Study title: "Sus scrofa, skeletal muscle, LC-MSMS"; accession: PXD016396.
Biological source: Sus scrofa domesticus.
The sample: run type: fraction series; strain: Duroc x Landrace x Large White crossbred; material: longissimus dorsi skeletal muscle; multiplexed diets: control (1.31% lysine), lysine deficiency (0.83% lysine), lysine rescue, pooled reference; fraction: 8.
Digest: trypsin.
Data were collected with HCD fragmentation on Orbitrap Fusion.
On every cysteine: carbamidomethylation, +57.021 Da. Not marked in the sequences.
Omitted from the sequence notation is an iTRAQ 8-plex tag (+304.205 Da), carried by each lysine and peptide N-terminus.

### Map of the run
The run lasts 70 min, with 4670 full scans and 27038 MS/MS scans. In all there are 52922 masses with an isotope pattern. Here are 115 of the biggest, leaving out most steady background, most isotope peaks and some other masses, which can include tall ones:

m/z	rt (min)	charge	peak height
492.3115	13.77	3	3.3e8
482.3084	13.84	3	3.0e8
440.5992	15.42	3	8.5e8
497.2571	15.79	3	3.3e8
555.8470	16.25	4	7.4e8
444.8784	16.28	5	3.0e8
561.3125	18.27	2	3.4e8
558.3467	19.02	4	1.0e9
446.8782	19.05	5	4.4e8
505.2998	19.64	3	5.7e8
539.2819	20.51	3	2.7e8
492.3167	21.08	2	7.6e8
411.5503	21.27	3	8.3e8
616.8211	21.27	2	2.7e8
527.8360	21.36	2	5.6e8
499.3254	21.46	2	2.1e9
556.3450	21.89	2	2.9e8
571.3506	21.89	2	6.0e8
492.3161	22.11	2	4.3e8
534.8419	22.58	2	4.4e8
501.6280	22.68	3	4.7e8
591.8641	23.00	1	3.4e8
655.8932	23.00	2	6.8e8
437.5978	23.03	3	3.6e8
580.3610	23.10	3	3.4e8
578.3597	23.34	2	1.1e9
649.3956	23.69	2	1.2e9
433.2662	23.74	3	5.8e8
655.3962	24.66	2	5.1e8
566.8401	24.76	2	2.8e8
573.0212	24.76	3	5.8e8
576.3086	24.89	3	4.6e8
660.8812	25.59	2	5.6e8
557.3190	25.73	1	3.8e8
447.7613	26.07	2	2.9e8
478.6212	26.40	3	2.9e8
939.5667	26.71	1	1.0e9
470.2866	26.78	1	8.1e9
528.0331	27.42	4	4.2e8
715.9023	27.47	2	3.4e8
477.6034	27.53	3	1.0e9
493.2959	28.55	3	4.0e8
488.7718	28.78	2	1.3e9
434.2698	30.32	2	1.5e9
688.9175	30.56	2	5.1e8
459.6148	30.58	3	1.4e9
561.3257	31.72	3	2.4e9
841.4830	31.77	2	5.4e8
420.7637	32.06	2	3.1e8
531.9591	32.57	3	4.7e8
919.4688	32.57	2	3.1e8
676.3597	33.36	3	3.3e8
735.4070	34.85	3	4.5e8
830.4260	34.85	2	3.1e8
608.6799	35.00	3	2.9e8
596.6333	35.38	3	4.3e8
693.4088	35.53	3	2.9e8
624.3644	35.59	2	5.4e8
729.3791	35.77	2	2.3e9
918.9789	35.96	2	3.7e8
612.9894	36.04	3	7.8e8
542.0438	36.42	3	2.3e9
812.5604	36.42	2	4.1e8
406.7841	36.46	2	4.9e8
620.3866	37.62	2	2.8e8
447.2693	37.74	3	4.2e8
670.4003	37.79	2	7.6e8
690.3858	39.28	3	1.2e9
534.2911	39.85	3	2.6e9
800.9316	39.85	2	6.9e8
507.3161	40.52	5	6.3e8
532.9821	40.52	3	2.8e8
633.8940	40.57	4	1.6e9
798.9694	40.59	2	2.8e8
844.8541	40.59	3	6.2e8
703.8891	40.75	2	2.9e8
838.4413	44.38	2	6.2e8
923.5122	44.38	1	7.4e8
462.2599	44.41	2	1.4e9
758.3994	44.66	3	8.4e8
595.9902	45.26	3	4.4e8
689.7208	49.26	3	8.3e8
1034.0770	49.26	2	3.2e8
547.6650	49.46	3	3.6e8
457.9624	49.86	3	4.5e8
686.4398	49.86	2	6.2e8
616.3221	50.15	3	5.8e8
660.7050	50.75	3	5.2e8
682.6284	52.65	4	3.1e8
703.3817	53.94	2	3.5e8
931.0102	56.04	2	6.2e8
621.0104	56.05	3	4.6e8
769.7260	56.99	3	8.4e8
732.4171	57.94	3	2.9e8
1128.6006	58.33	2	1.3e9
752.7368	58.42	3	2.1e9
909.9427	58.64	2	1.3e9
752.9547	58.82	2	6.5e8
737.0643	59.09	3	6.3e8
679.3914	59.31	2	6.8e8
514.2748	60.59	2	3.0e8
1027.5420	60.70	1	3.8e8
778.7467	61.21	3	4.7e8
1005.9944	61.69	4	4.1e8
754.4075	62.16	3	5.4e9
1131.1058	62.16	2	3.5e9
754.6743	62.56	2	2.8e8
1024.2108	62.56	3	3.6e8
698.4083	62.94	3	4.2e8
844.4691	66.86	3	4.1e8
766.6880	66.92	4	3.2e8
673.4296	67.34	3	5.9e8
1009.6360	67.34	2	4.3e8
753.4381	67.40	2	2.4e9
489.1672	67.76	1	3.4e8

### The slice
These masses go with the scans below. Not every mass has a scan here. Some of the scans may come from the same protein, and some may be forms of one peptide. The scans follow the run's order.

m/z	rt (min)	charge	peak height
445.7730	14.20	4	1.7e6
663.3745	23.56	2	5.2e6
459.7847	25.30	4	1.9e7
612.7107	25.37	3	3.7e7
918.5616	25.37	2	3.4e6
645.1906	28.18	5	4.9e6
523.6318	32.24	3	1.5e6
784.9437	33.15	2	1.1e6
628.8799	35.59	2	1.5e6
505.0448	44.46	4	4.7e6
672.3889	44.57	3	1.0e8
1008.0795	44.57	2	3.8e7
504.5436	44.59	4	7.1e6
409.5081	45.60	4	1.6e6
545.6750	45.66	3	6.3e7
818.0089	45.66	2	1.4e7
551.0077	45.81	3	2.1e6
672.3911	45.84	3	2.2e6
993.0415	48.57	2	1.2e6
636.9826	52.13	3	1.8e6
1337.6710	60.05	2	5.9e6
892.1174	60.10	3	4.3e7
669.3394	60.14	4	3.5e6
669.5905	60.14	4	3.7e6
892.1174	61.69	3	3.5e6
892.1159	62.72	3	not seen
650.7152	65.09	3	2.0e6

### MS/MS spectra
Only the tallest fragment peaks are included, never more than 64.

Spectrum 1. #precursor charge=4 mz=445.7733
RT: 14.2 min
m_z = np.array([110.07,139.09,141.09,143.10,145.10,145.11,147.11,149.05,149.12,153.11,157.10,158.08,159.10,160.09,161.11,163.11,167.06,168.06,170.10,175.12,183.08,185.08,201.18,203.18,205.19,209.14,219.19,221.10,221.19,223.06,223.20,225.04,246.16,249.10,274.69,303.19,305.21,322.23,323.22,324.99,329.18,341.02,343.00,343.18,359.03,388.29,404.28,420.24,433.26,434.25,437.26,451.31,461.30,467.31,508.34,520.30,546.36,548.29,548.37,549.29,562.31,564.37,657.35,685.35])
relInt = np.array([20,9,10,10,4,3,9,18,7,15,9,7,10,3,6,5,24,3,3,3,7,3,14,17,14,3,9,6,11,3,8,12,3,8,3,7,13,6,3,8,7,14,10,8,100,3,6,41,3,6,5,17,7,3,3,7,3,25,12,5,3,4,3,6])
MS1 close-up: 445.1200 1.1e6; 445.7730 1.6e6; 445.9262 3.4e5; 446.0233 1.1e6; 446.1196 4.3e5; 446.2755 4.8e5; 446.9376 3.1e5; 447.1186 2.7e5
ID: DQHVKP[Oxidation]K [0.55]
Protein: Titin (A0A480SN35), if the peptide is right
Ions assigned:
420.24 b1
548.29 b2
110.07 imm. H
451.31 y1
548.37 y4²⁺
343.18 b3²⁺
520.30 a2
685.35 b3
564.37 y2
657.35 a3
274.69 y4⁴⁺

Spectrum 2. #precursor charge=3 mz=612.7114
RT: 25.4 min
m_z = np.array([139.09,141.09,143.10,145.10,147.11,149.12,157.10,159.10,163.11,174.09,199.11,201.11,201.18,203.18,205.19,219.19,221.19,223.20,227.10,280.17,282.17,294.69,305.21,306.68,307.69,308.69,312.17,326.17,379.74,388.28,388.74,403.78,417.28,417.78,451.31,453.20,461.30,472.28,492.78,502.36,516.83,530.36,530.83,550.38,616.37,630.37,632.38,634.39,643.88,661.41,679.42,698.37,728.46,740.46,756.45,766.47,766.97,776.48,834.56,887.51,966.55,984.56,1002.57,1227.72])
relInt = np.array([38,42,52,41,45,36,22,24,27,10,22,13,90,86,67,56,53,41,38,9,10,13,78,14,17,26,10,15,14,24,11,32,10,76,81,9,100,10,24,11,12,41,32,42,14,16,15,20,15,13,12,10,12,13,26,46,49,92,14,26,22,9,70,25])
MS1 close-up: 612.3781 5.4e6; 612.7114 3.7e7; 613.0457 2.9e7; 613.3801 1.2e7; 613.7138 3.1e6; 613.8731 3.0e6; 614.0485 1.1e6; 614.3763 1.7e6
ID: PKPEPEVK [0.99]
Protein: Titin (A0A480SN35)
Ions assigned:
776.48 y4
451.31 y1
305.21 tag ion
417.78 b2²⁺
1002.57 y6
550.38 y2
530.83 b4²⁺
887.51 y5-H2O
756.45 int KPEP
492.78 y6-H2O²⁺
643.88 b6²⁺
834.56 b2
379.74 y4-H2O²⁺
661.41 y3-H2O
679.42 y3
388.74 y4²⁺
984.56 y6-H2O
453.20 int PEPE

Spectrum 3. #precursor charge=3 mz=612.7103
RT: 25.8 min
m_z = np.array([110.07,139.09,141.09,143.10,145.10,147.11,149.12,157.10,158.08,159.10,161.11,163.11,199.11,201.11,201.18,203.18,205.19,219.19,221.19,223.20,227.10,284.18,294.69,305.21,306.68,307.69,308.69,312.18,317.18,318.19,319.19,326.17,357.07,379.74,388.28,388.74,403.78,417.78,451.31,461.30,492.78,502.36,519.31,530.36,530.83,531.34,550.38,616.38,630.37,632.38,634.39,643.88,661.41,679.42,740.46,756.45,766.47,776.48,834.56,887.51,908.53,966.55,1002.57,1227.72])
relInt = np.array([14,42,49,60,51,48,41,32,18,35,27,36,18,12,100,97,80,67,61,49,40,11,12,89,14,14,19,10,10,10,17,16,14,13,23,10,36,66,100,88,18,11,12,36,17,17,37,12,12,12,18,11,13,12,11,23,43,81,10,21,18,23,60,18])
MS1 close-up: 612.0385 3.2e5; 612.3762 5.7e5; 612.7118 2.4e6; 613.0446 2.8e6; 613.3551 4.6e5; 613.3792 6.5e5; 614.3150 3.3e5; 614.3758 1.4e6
The same precursor as scan 2 and at about the same time. Recurring here: that scan's b4²⁺, b6²⁺, y1, y2, y3, y4, y4²⁺ and y6.
ID: PKPEPEVK [0.98]
Protein: Titin (A0A480SN35)
Ions assigned:
451.31 y1
776.48 y4
417.78 b2²⁺
1002.57 y6
550.38 y2
756.45 int KPEP
887.51 y5-H2O
492.78 y6-H2O²⁺
530.83 b4²⁺
379.74 y4-H2O²⁺
661.41 y3-H2O
679.42 y3
643.88 b6²⁺
834.56 b2
388.74 y4²⁺

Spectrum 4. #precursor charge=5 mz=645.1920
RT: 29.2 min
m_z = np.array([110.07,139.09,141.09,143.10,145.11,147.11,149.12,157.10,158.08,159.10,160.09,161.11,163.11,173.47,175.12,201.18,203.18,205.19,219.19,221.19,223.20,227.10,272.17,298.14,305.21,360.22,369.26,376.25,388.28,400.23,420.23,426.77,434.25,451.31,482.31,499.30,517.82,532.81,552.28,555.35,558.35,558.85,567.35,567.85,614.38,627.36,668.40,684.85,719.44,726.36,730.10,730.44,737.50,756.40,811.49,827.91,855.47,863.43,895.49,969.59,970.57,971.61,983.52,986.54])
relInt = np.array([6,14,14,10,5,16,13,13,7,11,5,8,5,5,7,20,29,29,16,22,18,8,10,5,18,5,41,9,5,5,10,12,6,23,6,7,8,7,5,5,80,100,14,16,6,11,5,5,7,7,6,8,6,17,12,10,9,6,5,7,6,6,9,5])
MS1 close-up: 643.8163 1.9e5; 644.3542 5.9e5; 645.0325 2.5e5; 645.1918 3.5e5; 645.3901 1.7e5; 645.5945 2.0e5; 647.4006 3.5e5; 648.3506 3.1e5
ID: KPEAPPPKEPEPEKK [0.90]
Protein: Titin (A0A480SN35)
Ions assigned:
369.26 b1²⁺
451.31 y1
305.21 tag ion
730.44 y11³⁺+i
517.82 b4²⁺
737.50 b1
482.31 b3²⁺
730.10 y11³⁺
555.35 y4²⁺
668.40 y6²⁺

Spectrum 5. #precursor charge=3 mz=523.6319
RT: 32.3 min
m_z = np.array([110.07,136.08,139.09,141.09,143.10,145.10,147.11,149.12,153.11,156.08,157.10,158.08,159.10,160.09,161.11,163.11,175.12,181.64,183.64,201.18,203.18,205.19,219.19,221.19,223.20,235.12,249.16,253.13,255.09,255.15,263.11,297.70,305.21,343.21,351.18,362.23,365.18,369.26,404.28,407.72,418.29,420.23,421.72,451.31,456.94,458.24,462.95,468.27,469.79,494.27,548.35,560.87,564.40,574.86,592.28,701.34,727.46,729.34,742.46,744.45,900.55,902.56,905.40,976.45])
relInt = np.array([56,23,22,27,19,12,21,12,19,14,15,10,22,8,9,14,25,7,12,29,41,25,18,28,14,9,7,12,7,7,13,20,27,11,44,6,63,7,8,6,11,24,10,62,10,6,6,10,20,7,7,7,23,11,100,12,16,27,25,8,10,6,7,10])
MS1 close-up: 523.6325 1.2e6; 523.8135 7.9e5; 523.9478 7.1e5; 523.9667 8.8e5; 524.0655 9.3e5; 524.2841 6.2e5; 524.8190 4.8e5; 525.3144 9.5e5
ID: DGN[Deamidated]HLYLK [0.98]
Protein: Titin (A0A480SN35)
Ions assigned:
592.28 b3
365.18 b4²⁺
451.31 y1
110.07 imm. H
729.34 b4
420.23 b1
136.08 imm. Y
564.40 y2
727.46 y3
421.72 b5²⁺

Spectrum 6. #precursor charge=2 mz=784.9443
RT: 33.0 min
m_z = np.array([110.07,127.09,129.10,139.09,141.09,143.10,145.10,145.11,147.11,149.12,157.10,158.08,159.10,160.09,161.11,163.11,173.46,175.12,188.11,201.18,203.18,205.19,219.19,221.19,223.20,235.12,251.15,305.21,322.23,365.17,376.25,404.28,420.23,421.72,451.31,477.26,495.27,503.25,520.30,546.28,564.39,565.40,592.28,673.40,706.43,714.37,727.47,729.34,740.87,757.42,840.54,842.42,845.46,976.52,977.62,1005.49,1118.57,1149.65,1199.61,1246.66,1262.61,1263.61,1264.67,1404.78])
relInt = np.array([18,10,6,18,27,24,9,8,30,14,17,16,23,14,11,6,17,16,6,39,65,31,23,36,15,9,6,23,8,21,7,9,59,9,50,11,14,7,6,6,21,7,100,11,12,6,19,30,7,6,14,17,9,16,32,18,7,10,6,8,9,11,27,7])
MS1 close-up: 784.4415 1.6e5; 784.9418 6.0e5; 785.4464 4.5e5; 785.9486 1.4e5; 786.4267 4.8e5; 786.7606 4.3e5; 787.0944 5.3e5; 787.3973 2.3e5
Same neutral mass as scan 5, in a different charge state. Shared peaks include that scan's b1, b3, b4, b4²⁺, b5²⁺, y1, y2 and y3.
ID: DGN[Deamidated]HLYLK [0.99]
Protein: Titin (A0A480SN35)
Ions assigned:
592.28 b3
420.23 b1
451.31 y1
977.62 y5
729.34 b4
305.21 tag ion
564.39 y2
365.17 b4²⁺
727.47 y3
110.07 imm. H
1005.49 b6
842.42 b5
840.54 y4
477.26 b2
1149.65 y7
421.72 b5²⁺
503.25 b6²⁺
1118.57 b7

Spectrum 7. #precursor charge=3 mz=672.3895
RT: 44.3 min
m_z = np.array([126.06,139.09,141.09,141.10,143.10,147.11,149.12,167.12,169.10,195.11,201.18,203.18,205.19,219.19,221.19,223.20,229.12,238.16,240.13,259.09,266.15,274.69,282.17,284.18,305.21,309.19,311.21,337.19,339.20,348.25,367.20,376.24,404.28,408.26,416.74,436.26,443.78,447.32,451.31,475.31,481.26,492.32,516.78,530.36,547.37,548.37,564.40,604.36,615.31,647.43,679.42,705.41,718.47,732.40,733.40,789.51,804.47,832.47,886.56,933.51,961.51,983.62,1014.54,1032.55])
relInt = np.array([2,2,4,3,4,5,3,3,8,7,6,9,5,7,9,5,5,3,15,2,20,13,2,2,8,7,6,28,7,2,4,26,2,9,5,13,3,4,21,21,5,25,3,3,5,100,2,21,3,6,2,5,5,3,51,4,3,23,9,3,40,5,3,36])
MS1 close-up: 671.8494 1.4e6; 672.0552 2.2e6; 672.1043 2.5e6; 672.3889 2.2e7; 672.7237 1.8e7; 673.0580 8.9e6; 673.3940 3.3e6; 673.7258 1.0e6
ID: AVEEVEAPPAAVPK [0.99]
Protein: Titin (A0A480SN35)
Ions assigned:
548.37 y2
733.40 b4
961.51 b6
1032.55 b7
337.19 int APPA
376.24 b1
492.32 y7²⁺
832.47 b5
451.31 y1
475.31 b2
604.36 b3
266.15 int APP
240.13 int PAA
274.69 y2²⁺
436.26 int PPAAV
886.56 y6
169.10 int AP
195.11 int PP
339.20 int PAAV
647.43 y3
983.62 y7
229.12 int VE
718.47 y4
705.41 a4
789.51 y5
447.32 a2
933.51 a6
443.78 y6²⁺
804.47 a5
1014.54 b7-H2O
141.10 int AP-CO
530.36 y2-H2O
167.12 int PP-CO
259.09 int EE
348.25 a1

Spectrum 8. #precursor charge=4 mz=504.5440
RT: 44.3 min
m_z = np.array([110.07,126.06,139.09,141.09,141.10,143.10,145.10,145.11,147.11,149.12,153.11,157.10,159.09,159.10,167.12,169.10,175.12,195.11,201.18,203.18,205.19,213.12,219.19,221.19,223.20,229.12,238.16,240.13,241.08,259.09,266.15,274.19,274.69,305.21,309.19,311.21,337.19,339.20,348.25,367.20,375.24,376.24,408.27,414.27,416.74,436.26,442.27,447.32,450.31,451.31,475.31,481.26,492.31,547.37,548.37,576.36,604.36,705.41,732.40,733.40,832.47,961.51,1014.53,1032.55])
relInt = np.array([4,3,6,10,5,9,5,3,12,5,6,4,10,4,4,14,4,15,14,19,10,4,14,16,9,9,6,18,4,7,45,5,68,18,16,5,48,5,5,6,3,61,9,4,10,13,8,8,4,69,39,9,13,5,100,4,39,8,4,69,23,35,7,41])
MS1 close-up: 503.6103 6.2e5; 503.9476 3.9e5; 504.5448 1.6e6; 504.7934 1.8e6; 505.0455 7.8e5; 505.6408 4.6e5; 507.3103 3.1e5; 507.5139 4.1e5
The same neutral mass as scan 7, at another charge and at about the same time. Recurring here: scan 7's b4, b5, b6, b7, y1, y2, y2²⁺ and y7²⁺.
ID: AVEEVEAPPAAVPK [0.99]
Protein: Titin (A0A480SN35)
Ions assigned:
548.37 y2
451.31 y1
733.40 b4
274.69 y2²⁺
376.24 b1
337.19 int APPA
266.15 int APP
1032.55 b7
475.31 b2
604.36 b3
961.51 b6
832.47 b5
240.13 int PAA
195.11 int PP
169.10 int AP
492.31 y7²⁺
436.26 int PPAAV
229.12 int VE
447.32 a2
705.41 a4
1014.53 b7-H2O
259.09 int EE
339.20 int PAAV
141.10 int AP-CO
348.25 a1
167.12 int PP-CO
576.36 a3
241.08 int EE-H2O

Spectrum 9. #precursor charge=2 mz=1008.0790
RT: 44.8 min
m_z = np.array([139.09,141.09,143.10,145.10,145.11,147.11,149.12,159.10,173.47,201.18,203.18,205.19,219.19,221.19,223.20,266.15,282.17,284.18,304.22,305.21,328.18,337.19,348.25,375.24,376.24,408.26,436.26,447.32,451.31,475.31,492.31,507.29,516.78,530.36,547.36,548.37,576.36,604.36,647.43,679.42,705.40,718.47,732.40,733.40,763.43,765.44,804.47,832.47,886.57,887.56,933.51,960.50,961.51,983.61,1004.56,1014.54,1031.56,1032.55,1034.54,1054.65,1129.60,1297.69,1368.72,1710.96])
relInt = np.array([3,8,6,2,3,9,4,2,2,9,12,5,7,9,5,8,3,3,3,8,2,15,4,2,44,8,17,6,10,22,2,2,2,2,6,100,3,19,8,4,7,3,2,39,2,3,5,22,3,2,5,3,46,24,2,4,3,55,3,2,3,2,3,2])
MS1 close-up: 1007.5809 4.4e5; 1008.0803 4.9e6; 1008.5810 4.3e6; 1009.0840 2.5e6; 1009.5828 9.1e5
Same neutral mass as scan 7, at another charge and at about the same time. Shared peaks include that scan's b7, y1, y2, y3, y4, y6, y7 and y7²⁺.
ID: AVEEVEAPPAAVPK [0.99]
Protein: Titin (A0A480SN35)
Ions assigned:
548.37 y2
1032.55 b7
961.51 b6
376.24 b1
733.40 b4
983.61 y7
832.47 b5
475.31 b2
604.36 b3
436.26 int PPAAV
337.19 int APPA
451.31 y1
266.15 int APP
647.43 y3
705.40 a4
447.32 a2
933.51 a6
804.47 a5
348.25 a1
1014.54 b7-H2O
576.36 a3
718.47 y4
1129.60 b8
1368.72 b11
886.57 y6
1054.65 y8
530.36 y2-H2O
1297.69 b10
492.31 y7²⁺

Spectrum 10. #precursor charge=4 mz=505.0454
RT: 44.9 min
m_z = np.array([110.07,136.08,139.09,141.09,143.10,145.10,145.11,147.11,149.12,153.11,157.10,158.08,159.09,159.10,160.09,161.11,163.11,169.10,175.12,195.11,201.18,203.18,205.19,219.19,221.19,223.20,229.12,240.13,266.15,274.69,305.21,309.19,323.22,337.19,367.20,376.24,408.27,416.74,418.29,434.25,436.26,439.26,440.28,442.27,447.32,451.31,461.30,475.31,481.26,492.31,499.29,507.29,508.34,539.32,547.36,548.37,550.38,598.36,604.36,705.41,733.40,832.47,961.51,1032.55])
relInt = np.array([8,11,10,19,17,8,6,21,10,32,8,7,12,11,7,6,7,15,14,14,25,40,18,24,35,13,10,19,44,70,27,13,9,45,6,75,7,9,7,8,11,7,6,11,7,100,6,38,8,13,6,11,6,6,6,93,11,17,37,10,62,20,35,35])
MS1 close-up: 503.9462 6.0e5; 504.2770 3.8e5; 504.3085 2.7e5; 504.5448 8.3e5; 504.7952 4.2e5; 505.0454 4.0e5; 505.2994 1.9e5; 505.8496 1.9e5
ID: AVEEVEAPPAAVPK selected as M+2 [0.99]
Protein: Titin (A0A480SN35)
Ions assigned:
451.31 y1
548.37 y2
376.24 b1
274.69 y2²⁺
733.40 b4
337.19 int APPA
266.15 int APP
475.31 b2
604.36 b3
961.51 b6
1032.55 b7
832.47 b5
240.13 int PAA
169.10 int AP
195.11 int PP
492.31 y7²⁺
436.26 int PPAAV
705.41 a4
229.12 int VE
447.32 a2

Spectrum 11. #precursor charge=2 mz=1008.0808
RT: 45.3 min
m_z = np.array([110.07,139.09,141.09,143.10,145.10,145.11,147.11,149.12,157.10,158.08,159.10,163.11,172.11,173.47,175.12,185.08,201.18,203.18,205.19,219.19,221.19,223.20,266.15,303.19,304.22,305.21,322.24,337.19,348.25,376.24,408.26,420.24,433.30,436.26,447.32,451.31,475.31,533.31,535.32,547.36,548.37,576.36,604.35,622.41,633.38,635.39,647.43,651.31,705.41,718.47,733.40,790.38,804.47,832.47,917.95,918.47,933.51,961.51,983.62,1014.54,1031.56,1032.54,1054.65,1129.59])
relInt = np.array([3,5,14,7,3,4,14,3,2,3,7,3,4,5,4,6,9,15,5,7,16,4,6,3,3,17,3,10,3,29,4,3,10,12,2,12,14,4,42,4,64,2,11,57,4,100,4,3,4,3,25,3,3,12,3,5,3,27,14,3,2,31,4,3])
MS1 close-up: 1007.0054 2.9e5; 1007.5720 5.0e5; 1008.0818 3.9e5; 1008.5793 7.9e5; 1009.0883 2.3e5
The same neutral mass as scan 8, in a different charge state. The peaks in common include scan 8's b2, b3, b4, b5, b6, b7, y1 and y2.
ID: AVEEVEAPPAAVPK [0.99]
Protein: Titin (A0A480SN35)
Ions assigned:
548.37 y2
1032.54 b7
376.24 b1
961.51 b6
733.40 b4
475.31 b2
983.62 y7
451.31 y1
832.47 b5
604.35 b3
433.30 y1-H2O
266.15 int APP
1054.65 y8
647.43 y3
933.51 a6
804.47 a5
348.25 a1
1014.54 b7-H2O
1129.59 b8
718.47 y4
447.32 a2
576.36 a3

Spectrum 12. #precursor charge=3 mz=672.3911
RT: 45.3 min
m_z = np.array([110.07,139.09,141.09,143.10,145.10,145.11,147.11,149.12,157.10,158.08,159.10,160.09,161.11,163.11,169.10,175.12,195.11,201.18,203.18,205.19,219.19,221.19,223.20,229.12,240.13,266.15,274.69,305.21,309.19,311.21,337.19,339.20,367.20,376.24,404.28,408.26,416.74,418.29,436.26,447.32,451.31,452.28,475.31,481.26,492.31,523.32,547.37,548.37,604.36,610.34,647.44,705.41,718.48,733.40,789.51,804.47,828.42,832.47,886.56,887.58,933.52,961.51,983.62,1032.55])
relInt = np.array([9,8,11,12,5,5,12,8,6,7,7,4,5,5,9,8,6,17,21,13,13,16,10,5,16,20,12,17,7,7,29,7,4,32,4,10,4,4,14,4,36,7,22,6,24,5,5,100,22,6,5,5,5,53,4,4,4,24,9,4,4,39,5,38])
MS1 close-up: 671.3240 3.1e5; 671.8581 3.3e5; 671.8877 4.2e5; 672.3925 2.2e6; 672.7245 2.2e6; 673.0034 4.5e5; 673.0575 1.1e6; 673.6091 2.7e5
The same neutral mass as scan 11, at another charge and at about the same time. Shared peaks include scan 11's b5, b6, b7, y1, y2, y3, y4 and y7.
ID: AVEEVEAPPAAVPK [0.99]
Protein: Titin (A0A480SN35)
Ions assigned:
548.37 y2
733.40 b4
961.51 b6
1032.55 b7
451.31 y1
376.24 b1
337.19 int APPA
832.47 b5
492.31 y7²⁺
604.36 b3
475.31 b2
266.15 int APP
240.13 int PAA
436.26 int PPAAV
274.69 y2²⁺
886.56 y6
169.10 int AP
339.20 int PAAV
195.11 int PP
647.44 y3
705.41 a4
229.12 int VE
983.62 y7
718.48 y4
789.51 y5
933.52 a6
447.32 a2
804.47 a5

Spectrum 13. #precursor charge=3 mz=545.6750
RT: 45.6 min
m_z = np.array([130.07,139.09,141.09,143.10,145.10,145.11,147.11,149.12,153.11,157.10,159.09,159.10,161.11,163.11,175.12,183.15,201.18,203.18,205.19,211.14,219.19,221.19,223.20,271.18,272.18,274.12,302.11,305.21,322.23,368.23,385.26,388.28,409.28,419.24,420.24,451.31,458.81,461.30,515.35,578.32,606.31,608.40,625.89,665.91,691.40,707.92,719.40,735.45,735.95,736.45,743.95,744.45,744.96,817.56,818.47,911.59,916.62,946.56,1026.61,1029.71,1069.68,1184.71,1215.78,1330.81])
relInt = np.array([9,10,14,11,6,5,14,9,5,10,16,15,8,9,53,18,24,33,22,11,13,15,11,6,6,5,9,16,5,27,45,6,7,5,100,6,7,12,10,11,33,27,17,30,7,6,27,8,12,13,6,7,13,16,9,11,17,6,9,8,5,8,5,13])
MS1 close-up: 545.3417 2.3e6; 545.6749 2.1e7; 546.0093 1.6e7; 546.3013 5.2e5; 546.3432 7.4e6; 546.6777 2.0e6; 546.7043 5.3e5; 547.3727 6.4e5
ID: DWLVKPIR [0.99]
Protein: Titin (A0A480SN35)
Ions assigned:
420.24 b1
175.12 y1
385.26 y3
606.31 b2
665.91 b6-NH3²⁺
719.40 b3
608.40 y7²⁺
368.23 y3-NH3
183.15 int PI-CO
916.62 y5
625.89 b5²⁺
159.09 imm. W
817.56 y4
1330.81 b6-NH3
211.14 int PI
578.32 a2
515.35 y6²⁺
818.47 b4
1029.71 y6
458.81 y5²⁺
409.28 y4²⁺
691.40 a3
271.18 y2-NH3
1215.78 y7

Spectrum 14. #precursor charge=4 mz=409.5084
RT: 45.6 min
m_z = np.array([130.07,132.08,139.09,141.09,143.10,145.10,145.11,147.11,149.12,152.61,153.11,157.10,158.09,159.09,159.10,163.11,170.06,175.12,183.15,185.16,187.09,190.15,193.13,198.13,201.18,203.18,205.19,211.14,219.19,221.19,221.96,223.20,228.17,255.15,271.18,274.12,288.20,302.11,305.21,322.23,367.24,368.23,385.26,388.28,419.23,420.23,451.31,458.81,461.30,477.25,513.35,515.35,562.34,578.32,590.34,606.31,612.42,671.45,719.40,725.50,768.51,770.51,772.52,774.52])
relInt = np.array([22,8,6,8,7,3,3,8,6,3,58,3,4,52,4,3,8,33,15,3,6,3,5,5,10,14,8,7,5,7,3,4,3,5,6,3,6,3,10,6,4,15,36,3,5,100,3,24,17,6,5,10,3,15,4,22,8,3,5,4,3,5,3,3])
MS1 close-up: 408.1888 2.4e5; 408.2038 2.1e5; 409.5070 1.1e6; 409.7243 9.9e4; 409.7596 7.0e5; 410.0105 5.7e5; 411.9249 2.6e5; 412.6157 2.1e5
The same neutral mass as scan 13, at another charge and at about the same time. Shared peaks include scan 13's b1, b2, b3, y1, y3, y5²⁺ and y6²⁺.
ID: DWLVKPIR [0.99]
Protein: Titin (A0A480SN35)
Ions assigned:
420.23 b1
159.09 imm. W
385.26 y3
175.12 y1
458.81 y5²⁺
606.31 b2
183.15 int PI-CO
578.32 a2
368.23 y3-NH3
515.35 y6²⁺
211.14 int PI
288.20 y2
271.18 y2-NH3
719.40 b3
193.13 y3²⁺
158.09 y1-NH3
367.24 y3-H2O

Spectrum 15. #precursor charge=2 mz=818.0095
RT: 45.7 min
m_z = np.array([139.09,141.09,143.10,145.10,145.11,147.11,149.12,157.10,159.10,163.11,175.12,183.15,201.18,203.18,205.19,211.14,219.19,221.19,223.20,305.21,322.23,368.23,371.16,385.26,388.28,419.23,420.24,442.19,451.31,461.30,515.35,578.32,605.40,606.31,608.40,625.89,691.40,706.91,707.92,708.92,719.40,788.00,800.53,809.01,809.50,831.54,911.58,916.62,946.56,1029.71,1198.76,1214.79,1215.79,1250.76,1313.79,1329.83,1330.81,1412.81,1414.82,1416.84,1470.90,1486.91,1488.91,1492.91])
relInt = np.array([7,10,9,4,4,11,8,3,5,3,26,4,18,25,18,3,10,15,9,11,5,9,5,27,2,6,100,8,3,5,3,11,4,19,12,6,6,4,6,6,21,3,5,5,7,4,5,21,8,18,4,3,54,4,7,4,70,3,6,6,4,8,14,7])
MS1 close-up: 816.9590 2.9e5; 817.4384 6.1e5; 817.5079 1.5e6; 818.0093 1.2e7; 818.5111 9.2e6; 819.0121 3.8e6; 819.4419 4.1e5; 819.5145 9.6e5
Same neutral mass as scan 14, in a different charge state and at about the same time. Recurring here: scan 14's b1, b2, b3, y1, y3 and y6²⁺.
ID: DWLVKPIR [0.85]
Protein: Titin (A0A480SN35)
Ions assigned:
420.24 b1
1330.81 b6-NH3
1215.79 y7
385.26 y3
175.12 y1
719.40 b3
916.62 y5
606.31 b2
1029.71 y6
608.40 y7²⁺
578.32 a2
368.23 y3-NH3
809.50 prec-NH3²⁺
625.89 b5²⁺
691.40 a3
800.53 y4-NH3
809.01 prec-H2O²⁺
831.54 int WLVK
1329.83 b6-H2O
1198.76 y7-NH3
183.15 int PI-CO
1250.76 b5
211.14 int PI
515.35 y6²⁺

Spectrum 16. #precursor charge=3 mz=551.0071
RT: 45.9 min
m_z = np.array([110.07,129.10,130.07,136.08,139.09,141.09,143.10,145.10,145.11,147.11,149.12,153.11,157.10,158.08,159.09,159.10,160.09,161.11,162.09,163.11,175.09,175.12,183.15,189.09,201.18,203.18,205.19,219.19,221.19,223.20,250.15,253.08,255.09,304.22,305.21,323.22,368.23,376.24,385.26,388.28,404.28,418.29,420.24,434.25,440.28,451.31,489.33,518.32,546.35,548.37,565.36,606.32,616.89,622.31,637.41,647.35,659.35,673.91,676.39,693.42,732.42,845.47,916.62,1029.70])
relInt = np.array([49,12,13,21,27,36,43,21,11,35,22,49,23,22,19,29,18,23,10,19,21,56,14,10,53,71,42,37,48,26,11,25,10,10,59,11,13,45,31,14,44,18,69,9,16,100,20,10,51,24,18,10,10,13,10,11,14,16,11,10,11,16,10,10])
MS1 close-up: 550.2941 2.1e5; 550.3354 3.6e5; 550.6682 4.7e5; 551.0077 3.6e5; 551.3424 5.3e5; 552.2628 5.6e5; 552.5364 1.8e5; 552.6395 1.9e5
ID: DW[Oxidation]LVKPIR [0.40]
Protein: Titin (A0A480SN35), if the peptide is right
Ions assigned:
420.24 b1
175.12 y1
385.26 y3
159.09 imm. W
673.91 b6-NH3²⁺
368.23 y3-NH3
622.31 b2
916.62 y5
1029.70 y6

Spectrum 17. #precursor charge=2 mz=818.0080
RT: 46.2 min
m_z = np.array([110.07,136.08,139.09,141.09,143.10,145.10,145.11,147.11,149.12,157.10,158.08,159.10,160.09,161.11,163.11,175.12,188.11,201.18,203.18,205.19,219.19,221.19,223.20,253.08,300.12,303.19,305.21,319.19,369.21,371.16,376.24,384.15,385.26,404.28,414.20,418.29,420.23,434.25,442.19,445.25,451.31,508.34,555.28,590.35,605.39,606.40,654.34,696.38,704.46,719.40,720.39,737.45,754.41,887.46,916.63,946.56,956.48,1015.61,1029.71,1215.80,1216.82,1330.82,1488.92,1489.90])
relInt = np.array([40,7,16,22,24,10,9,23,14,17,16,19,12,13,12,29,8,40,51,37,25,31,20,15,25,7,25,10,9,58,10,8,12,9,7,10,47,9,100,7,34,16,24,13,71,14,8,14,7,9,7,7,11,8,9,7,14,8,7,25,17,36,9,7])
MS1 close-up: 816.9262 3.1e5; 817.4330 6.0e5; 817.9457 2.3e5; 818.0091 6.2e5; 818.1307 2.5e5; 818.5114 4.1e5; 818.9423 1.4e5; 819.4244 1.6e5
Same neutral mass as scan 13, in a different charge state. Recurring here: that scan's b1, b3, y1, y3, y5 and y6.
ID: DWLVKPIR [0.90]
Protein: Titin (A0A480SN35)
Ions assigned:
420.23 b1
175.12 y1
385.26 y3
719.40 b3
916.63 y5
1029.71 y6

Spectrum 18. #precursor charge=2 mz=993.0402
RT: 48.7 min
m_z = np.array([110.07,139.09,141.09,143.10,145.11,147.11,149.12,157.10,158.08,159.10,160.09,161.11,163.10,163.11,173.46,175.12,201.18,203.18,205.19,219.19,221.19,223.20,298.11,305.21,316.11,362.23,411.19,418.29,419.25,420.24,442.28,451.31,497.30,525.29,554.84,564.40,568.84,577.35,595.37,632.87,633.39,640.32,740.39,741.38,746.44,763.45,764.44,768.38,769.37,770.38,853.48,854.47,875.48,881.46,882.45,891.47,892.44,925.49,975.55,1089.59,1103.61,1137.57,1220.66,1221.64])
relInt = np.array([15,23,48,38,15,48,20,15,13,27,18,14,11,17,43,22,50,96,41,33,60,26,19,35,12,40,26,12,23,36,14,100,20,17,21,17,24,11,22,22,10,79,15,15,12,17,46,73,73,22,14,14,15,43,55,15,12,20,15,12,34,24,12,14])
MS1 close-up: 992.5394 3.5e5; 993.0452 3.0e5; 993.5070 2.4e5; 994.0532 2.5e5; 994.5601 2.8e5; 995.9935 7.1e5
ID: GYDEIPLEPTDK [0.98]
Protein: Titin (A0A480SN35)
Ions assigned:
451.31 y1
640.32 b3
769.37 b4
882.45 b5
764.44 y4
362.23 b1
1103.61 y7
497.30 a2
525.29 b2
875.48 y5-H2O
1221.64 b8
746.44 y4-H2O

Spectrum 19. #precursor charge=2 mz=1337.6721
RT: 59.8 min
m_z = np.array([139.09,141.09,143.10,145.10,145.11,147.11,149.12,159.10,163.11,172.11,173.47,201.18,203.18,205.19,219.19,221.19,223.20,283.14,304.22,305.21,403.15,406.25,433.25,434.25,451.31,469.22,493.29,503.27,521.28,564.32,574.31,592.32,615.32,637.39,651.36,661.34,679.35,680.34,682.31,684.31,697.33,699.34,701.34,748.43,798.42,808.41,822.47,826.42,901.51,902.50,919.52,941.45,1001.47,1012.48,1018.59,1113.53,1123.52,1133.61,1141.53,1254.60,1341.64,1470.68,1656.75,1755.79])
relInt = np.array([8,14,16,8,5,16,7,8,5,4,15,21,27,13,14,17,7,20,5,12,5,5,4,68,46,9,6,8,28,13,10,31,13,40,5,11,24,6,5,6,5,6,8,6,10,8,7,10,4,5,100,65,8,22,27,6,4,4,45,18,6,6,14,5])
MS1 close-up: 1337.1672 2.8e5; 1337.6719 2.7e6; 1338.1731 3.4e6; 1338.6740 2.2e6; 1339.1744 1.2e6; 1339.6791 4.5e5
ID: ESASFDAEISEADVPGQWK [0.99]
Protein: Titin (A0A480SN35)
Ions assigned:
919.52 y5
434.25 b1
941.45 b6
451.31 y1
1141.53 b8
637.39 y2
592.32 b3
521.28 b2
1018.59 y6
679.35 b4
1012.48 b7
283.14 int PGQ
1254.60 b9
1656.75 b13
564.32 a3
661.34 b4-H2O
574.31 b3-H2O
798.42 a5
826.42 b5
469.22 int PGQW
808.41 b5-H2O
503.27 b2-H2O
822.47 y4
1341.64 b10
1470.68 b11
748.43 y3-NH3
1113.53 a8
493.29 a2
406.25 a1
651.36 a4
902.50 y5-NH3
1123.52 b8-H2O
1133.61 y7

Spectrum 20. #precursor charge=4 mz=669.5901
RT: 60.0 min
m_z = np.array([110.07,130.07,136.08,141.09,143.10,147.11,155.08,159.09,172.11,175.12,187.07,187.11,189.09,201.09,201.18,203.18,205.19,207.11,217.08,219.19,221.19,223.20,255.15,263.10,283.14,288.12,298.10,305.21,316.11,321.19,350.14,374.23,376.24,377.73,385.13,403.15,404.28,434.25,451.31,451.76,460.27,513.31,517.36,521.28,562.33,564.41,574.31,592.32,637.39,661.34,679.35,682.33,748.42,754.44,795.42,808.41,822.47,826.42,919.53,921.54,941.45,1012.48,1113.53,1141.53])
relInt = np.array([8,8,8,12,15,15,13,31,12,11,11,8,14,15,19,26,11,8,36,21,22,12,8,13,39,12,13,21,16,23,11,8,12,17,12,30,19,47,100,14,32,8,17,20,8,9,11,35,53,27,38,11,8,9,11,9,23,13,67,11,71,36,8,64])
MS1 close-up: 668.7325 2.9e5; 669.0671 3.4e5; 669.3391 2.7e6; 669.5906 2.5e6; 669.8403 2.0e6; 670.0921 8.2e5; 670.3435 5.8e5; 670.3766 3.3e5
ID: ESASFDAEISEADVPGQWK selected as M+1 [0.99]
Protein: Titin (A0A480SN35)
Ions assigned:
451.31 y1
941.45 b6
919.53 y5
1141.53 b8
637.39 y2
434.25 b1
283.14 int PGQ
679.35 b4
217.08 int SE
1012.48 b7
592.32 b3
460.27 y5²⁺
159.09 imm. W
403.15 int SEAD
661.34 b4-H2O
822.47 y4
521.28 b2
316.11 int DAE
201.09 int AE
451.76 y5-NH3²⁺
189.09 int SE-CO
826.42 b5
263.10 int FD
298.10 int DAE-H2O
155.08 int PG
288.12 int SEA
350.14 int SFD
187.07 int DA
574.31 b3-H2O
808.41 b5-H2O
1113.53 a8
748.42 y3-NH3

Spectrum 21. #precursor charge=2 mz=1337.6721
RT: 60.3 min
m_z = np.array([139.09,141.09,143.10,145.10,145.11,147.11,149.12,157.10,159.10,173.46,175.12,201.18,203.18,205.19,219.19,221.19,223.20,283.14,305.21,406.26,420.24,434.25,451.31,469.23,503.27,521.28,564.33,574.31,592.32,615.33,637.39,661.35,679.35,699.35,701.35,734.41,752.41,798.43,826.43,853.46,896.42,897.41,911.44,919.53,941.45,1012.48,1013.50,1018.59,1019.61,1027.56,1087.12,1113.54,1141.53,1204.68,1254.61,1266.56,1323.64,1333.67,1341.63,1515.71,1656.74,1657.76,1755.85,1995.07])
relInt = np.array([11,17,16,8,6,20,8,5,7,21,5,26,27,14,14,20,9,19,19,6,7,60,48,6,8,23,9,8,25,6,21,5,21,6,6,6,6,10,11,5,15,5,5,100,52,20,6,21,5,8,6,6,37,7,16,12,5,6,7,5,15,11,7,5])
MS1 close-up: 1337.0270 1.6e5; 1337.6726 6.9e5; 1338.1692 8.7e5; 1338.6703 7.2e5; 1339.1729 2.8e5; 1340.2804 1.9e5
The same precursor as scan 19 and at about the same time. The peaks in common include scan 19's b8, b9, b10, b13, y1, y2, y5 and y6.
ID: ESASFDAEISEADVPGQWK [0.99]
Protein: Titin (A0A480SN35)
Ions assigned:
919.53 y5
434.25 b1
941.45 b6
451.31 y1
1141.53 b8
592.32 b3
521.28 b2
637.39 y2
679.35 b4
1018.59 y6
1012.48 b7
283.14 int PGQ
1254.61 b9
1656.74 b13
826.43 b5
798.43 a5
564.33 a3
574.31 b3-H2O
503.27 b2-H2O
1341.63 b10
406.26 a1
1323.64 b10-H2O
661.35 b4-H2O

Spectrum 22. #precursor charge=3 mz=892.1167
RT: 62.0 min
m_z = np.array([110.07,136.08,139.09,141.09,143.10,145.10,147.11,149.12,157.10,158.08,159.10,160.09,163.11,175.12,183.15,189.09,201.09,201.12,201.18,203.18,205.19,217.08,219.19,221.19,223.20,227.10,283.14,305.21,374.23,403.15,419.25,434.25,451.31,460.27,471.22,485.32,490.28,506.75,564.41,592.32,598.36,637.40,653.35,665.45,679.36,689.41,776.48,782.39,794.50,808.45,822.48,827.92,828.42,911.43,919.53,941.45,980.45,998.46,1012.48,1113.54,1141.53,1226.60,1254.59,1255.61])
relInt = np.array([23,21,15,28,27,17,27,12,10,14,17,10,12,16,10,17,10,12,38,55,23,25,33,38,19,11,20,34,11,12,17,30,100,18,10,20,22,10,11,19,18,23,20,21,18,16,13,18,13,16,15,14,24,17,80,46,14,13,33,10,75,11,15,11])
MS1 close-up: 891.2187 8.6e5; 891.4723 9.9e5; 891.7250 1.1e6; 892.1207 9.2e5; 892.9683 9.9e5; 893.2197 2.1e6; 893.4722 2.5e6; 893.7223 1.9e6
The same neutral mass as scan 19, in a different charge state, but 2 min later. Recurring here: scan 19's b4, b6, b7, b8, y1, y2, y4 and y5.
ID: ESASFDAEISEADVPGQWK [0.99]
Protein: Titin (A0A480SN35)
Ions assigned:
451.31 y1
919.53 y5
1141.53 b8
941.45 b6
1012.48 b7
434.25 b1
637.40 y2
283.14 int PGQ
592.32 b3
679.36 b4
460.27 y5²⁺
822.48 y4
403.15 int SEAD
1113.54 a8

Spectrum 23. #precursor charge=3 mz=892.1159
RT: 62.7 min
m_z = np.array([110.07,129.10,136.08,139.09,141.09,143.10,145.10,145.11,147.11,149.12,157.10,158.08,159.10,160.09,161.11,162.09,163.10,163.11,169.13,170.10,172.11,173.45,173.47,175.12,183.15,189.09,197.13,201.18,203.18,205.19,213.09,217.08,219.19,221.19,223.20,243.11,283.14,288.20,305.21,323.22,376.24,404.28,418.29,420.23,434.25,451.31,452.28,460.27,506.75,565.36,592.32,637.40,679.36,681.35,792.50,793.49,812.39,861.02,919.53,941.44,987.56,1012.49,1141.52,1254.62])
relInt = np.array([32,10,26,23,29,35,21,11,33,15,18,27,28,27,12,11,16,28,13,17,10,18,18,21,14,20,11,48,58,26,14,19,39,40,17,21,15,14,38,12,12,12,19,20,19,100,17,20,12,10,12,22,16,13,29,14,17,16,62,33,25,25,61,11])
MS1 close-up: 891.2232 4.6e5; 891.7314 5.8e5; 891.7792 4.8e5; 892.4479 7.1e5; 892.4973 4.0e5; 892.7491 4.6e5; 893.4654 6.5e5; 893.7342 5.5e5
The same precursor as scan 22. Recurring here: scan 22's b4, b6, b7, b8, y1, y2, y5 and y5²⁺.
ID: ESASFDAEISEADVPGQWK [0.99]
Protein: Titin (A0A480SN35)
Ions assigned:
451.31 y1
919.53 y5
1141.52 b8
941.44 b6
1012.49 b7
637.40 y2
460.27 y5²⁺
434.25 b1
679.36 b4
592.32 b3
1254.62 b9

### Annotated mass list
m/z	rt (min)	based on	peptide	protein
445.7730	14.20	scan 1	DQHVKP[Oxidation]K (uncertain)	Titin (A0A480SN35), if the peptide is right
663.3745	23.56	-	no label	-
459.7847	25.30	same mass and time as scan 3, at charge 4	PKPEPEVK	Titin (A0A480SN35)
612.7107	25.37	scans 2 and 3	PKPEPEVK	Titin (A0A480SN35)
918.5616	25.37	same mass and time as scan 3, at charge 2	PKPEPEVK	Titin (A0A480SN35)
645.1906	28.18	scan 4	KPEAPPPKEPEPEKK	Titin (A0A480SN35)
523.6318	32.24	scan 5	DGN[Deamidated]HLYLK	Titin (A0A480SN35)
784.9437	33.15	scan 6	DGN[Deamidated]HLYLK	Titin (A0A480SN35)
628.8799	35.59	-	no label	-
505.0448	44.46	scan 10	AVEEVEAPPAAVPK selected as M+2	Titin (A0A480SN35)
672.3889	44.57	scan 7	AVEEVEAPPAAVPK	Titin (A0A480SN35)
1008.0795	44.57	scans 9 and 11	AVEEVEAPPAAVPK	Titin (A0A480SN35)
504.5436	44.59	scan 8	AVEEVEAPPAAVPK	Titin (A0A480SN35)
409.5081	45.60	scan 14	DWLVKPIR	Titin (A0A480SN35)
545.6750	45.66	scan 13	DWLVKPIR	Titin (A0A480SN35)
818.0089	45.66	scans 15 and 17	DWLVKPIR	Titin (A0A480SN35)
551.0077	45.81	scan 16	DW[Oxidation]LVKPIR (only a guess)	Titin (A0A480SN35), if the peptide is right
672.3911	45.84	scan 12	AVEEVEAPPAAVPK	Titin (A0A480SN35)
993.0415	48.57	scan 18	GYDEIPLEPTDK	Titin (A0A480SN35)
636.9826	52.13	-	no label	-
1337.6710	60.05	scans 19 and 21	ESASFDAEISEADVPGQWK	Titin (A0A480SN35)
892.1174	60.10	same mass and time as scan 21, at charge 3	ESASFDAEISEADVPGQWK	Titin (A0A480SN35)
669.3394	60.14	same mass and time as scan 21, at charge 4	ESASFDAEISEADVPGQWK	Titin (A0A480SN35)
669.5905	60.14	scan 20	ESASFDAEISEADVPGQWK selected as M+1	Titin (A0A480SN35)
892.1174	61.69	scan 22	ESASFDAEISEADVPGQWK	Titin (A0A480SN35)
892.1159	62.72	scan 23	ESASFDAEISEADVPGQWK	Titin (A0A480SN35)
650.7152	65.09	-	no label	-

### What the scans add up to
- Scans 2, 3, 4, 5, 6, 7, 8, 9, 10, 11, 12, 13, 14, 15, 17, 18, 19, 20, 21, 22 and 23: 7 peptides of Titin (A0A480SN35). These scans cover residues 5681-5695, 5758-5771, 5798-5805, 6081-6088, 6116-6127, 6133-6140 and 6187-6205 of its 28113 residues. Scans 1 and 16 may belong here too.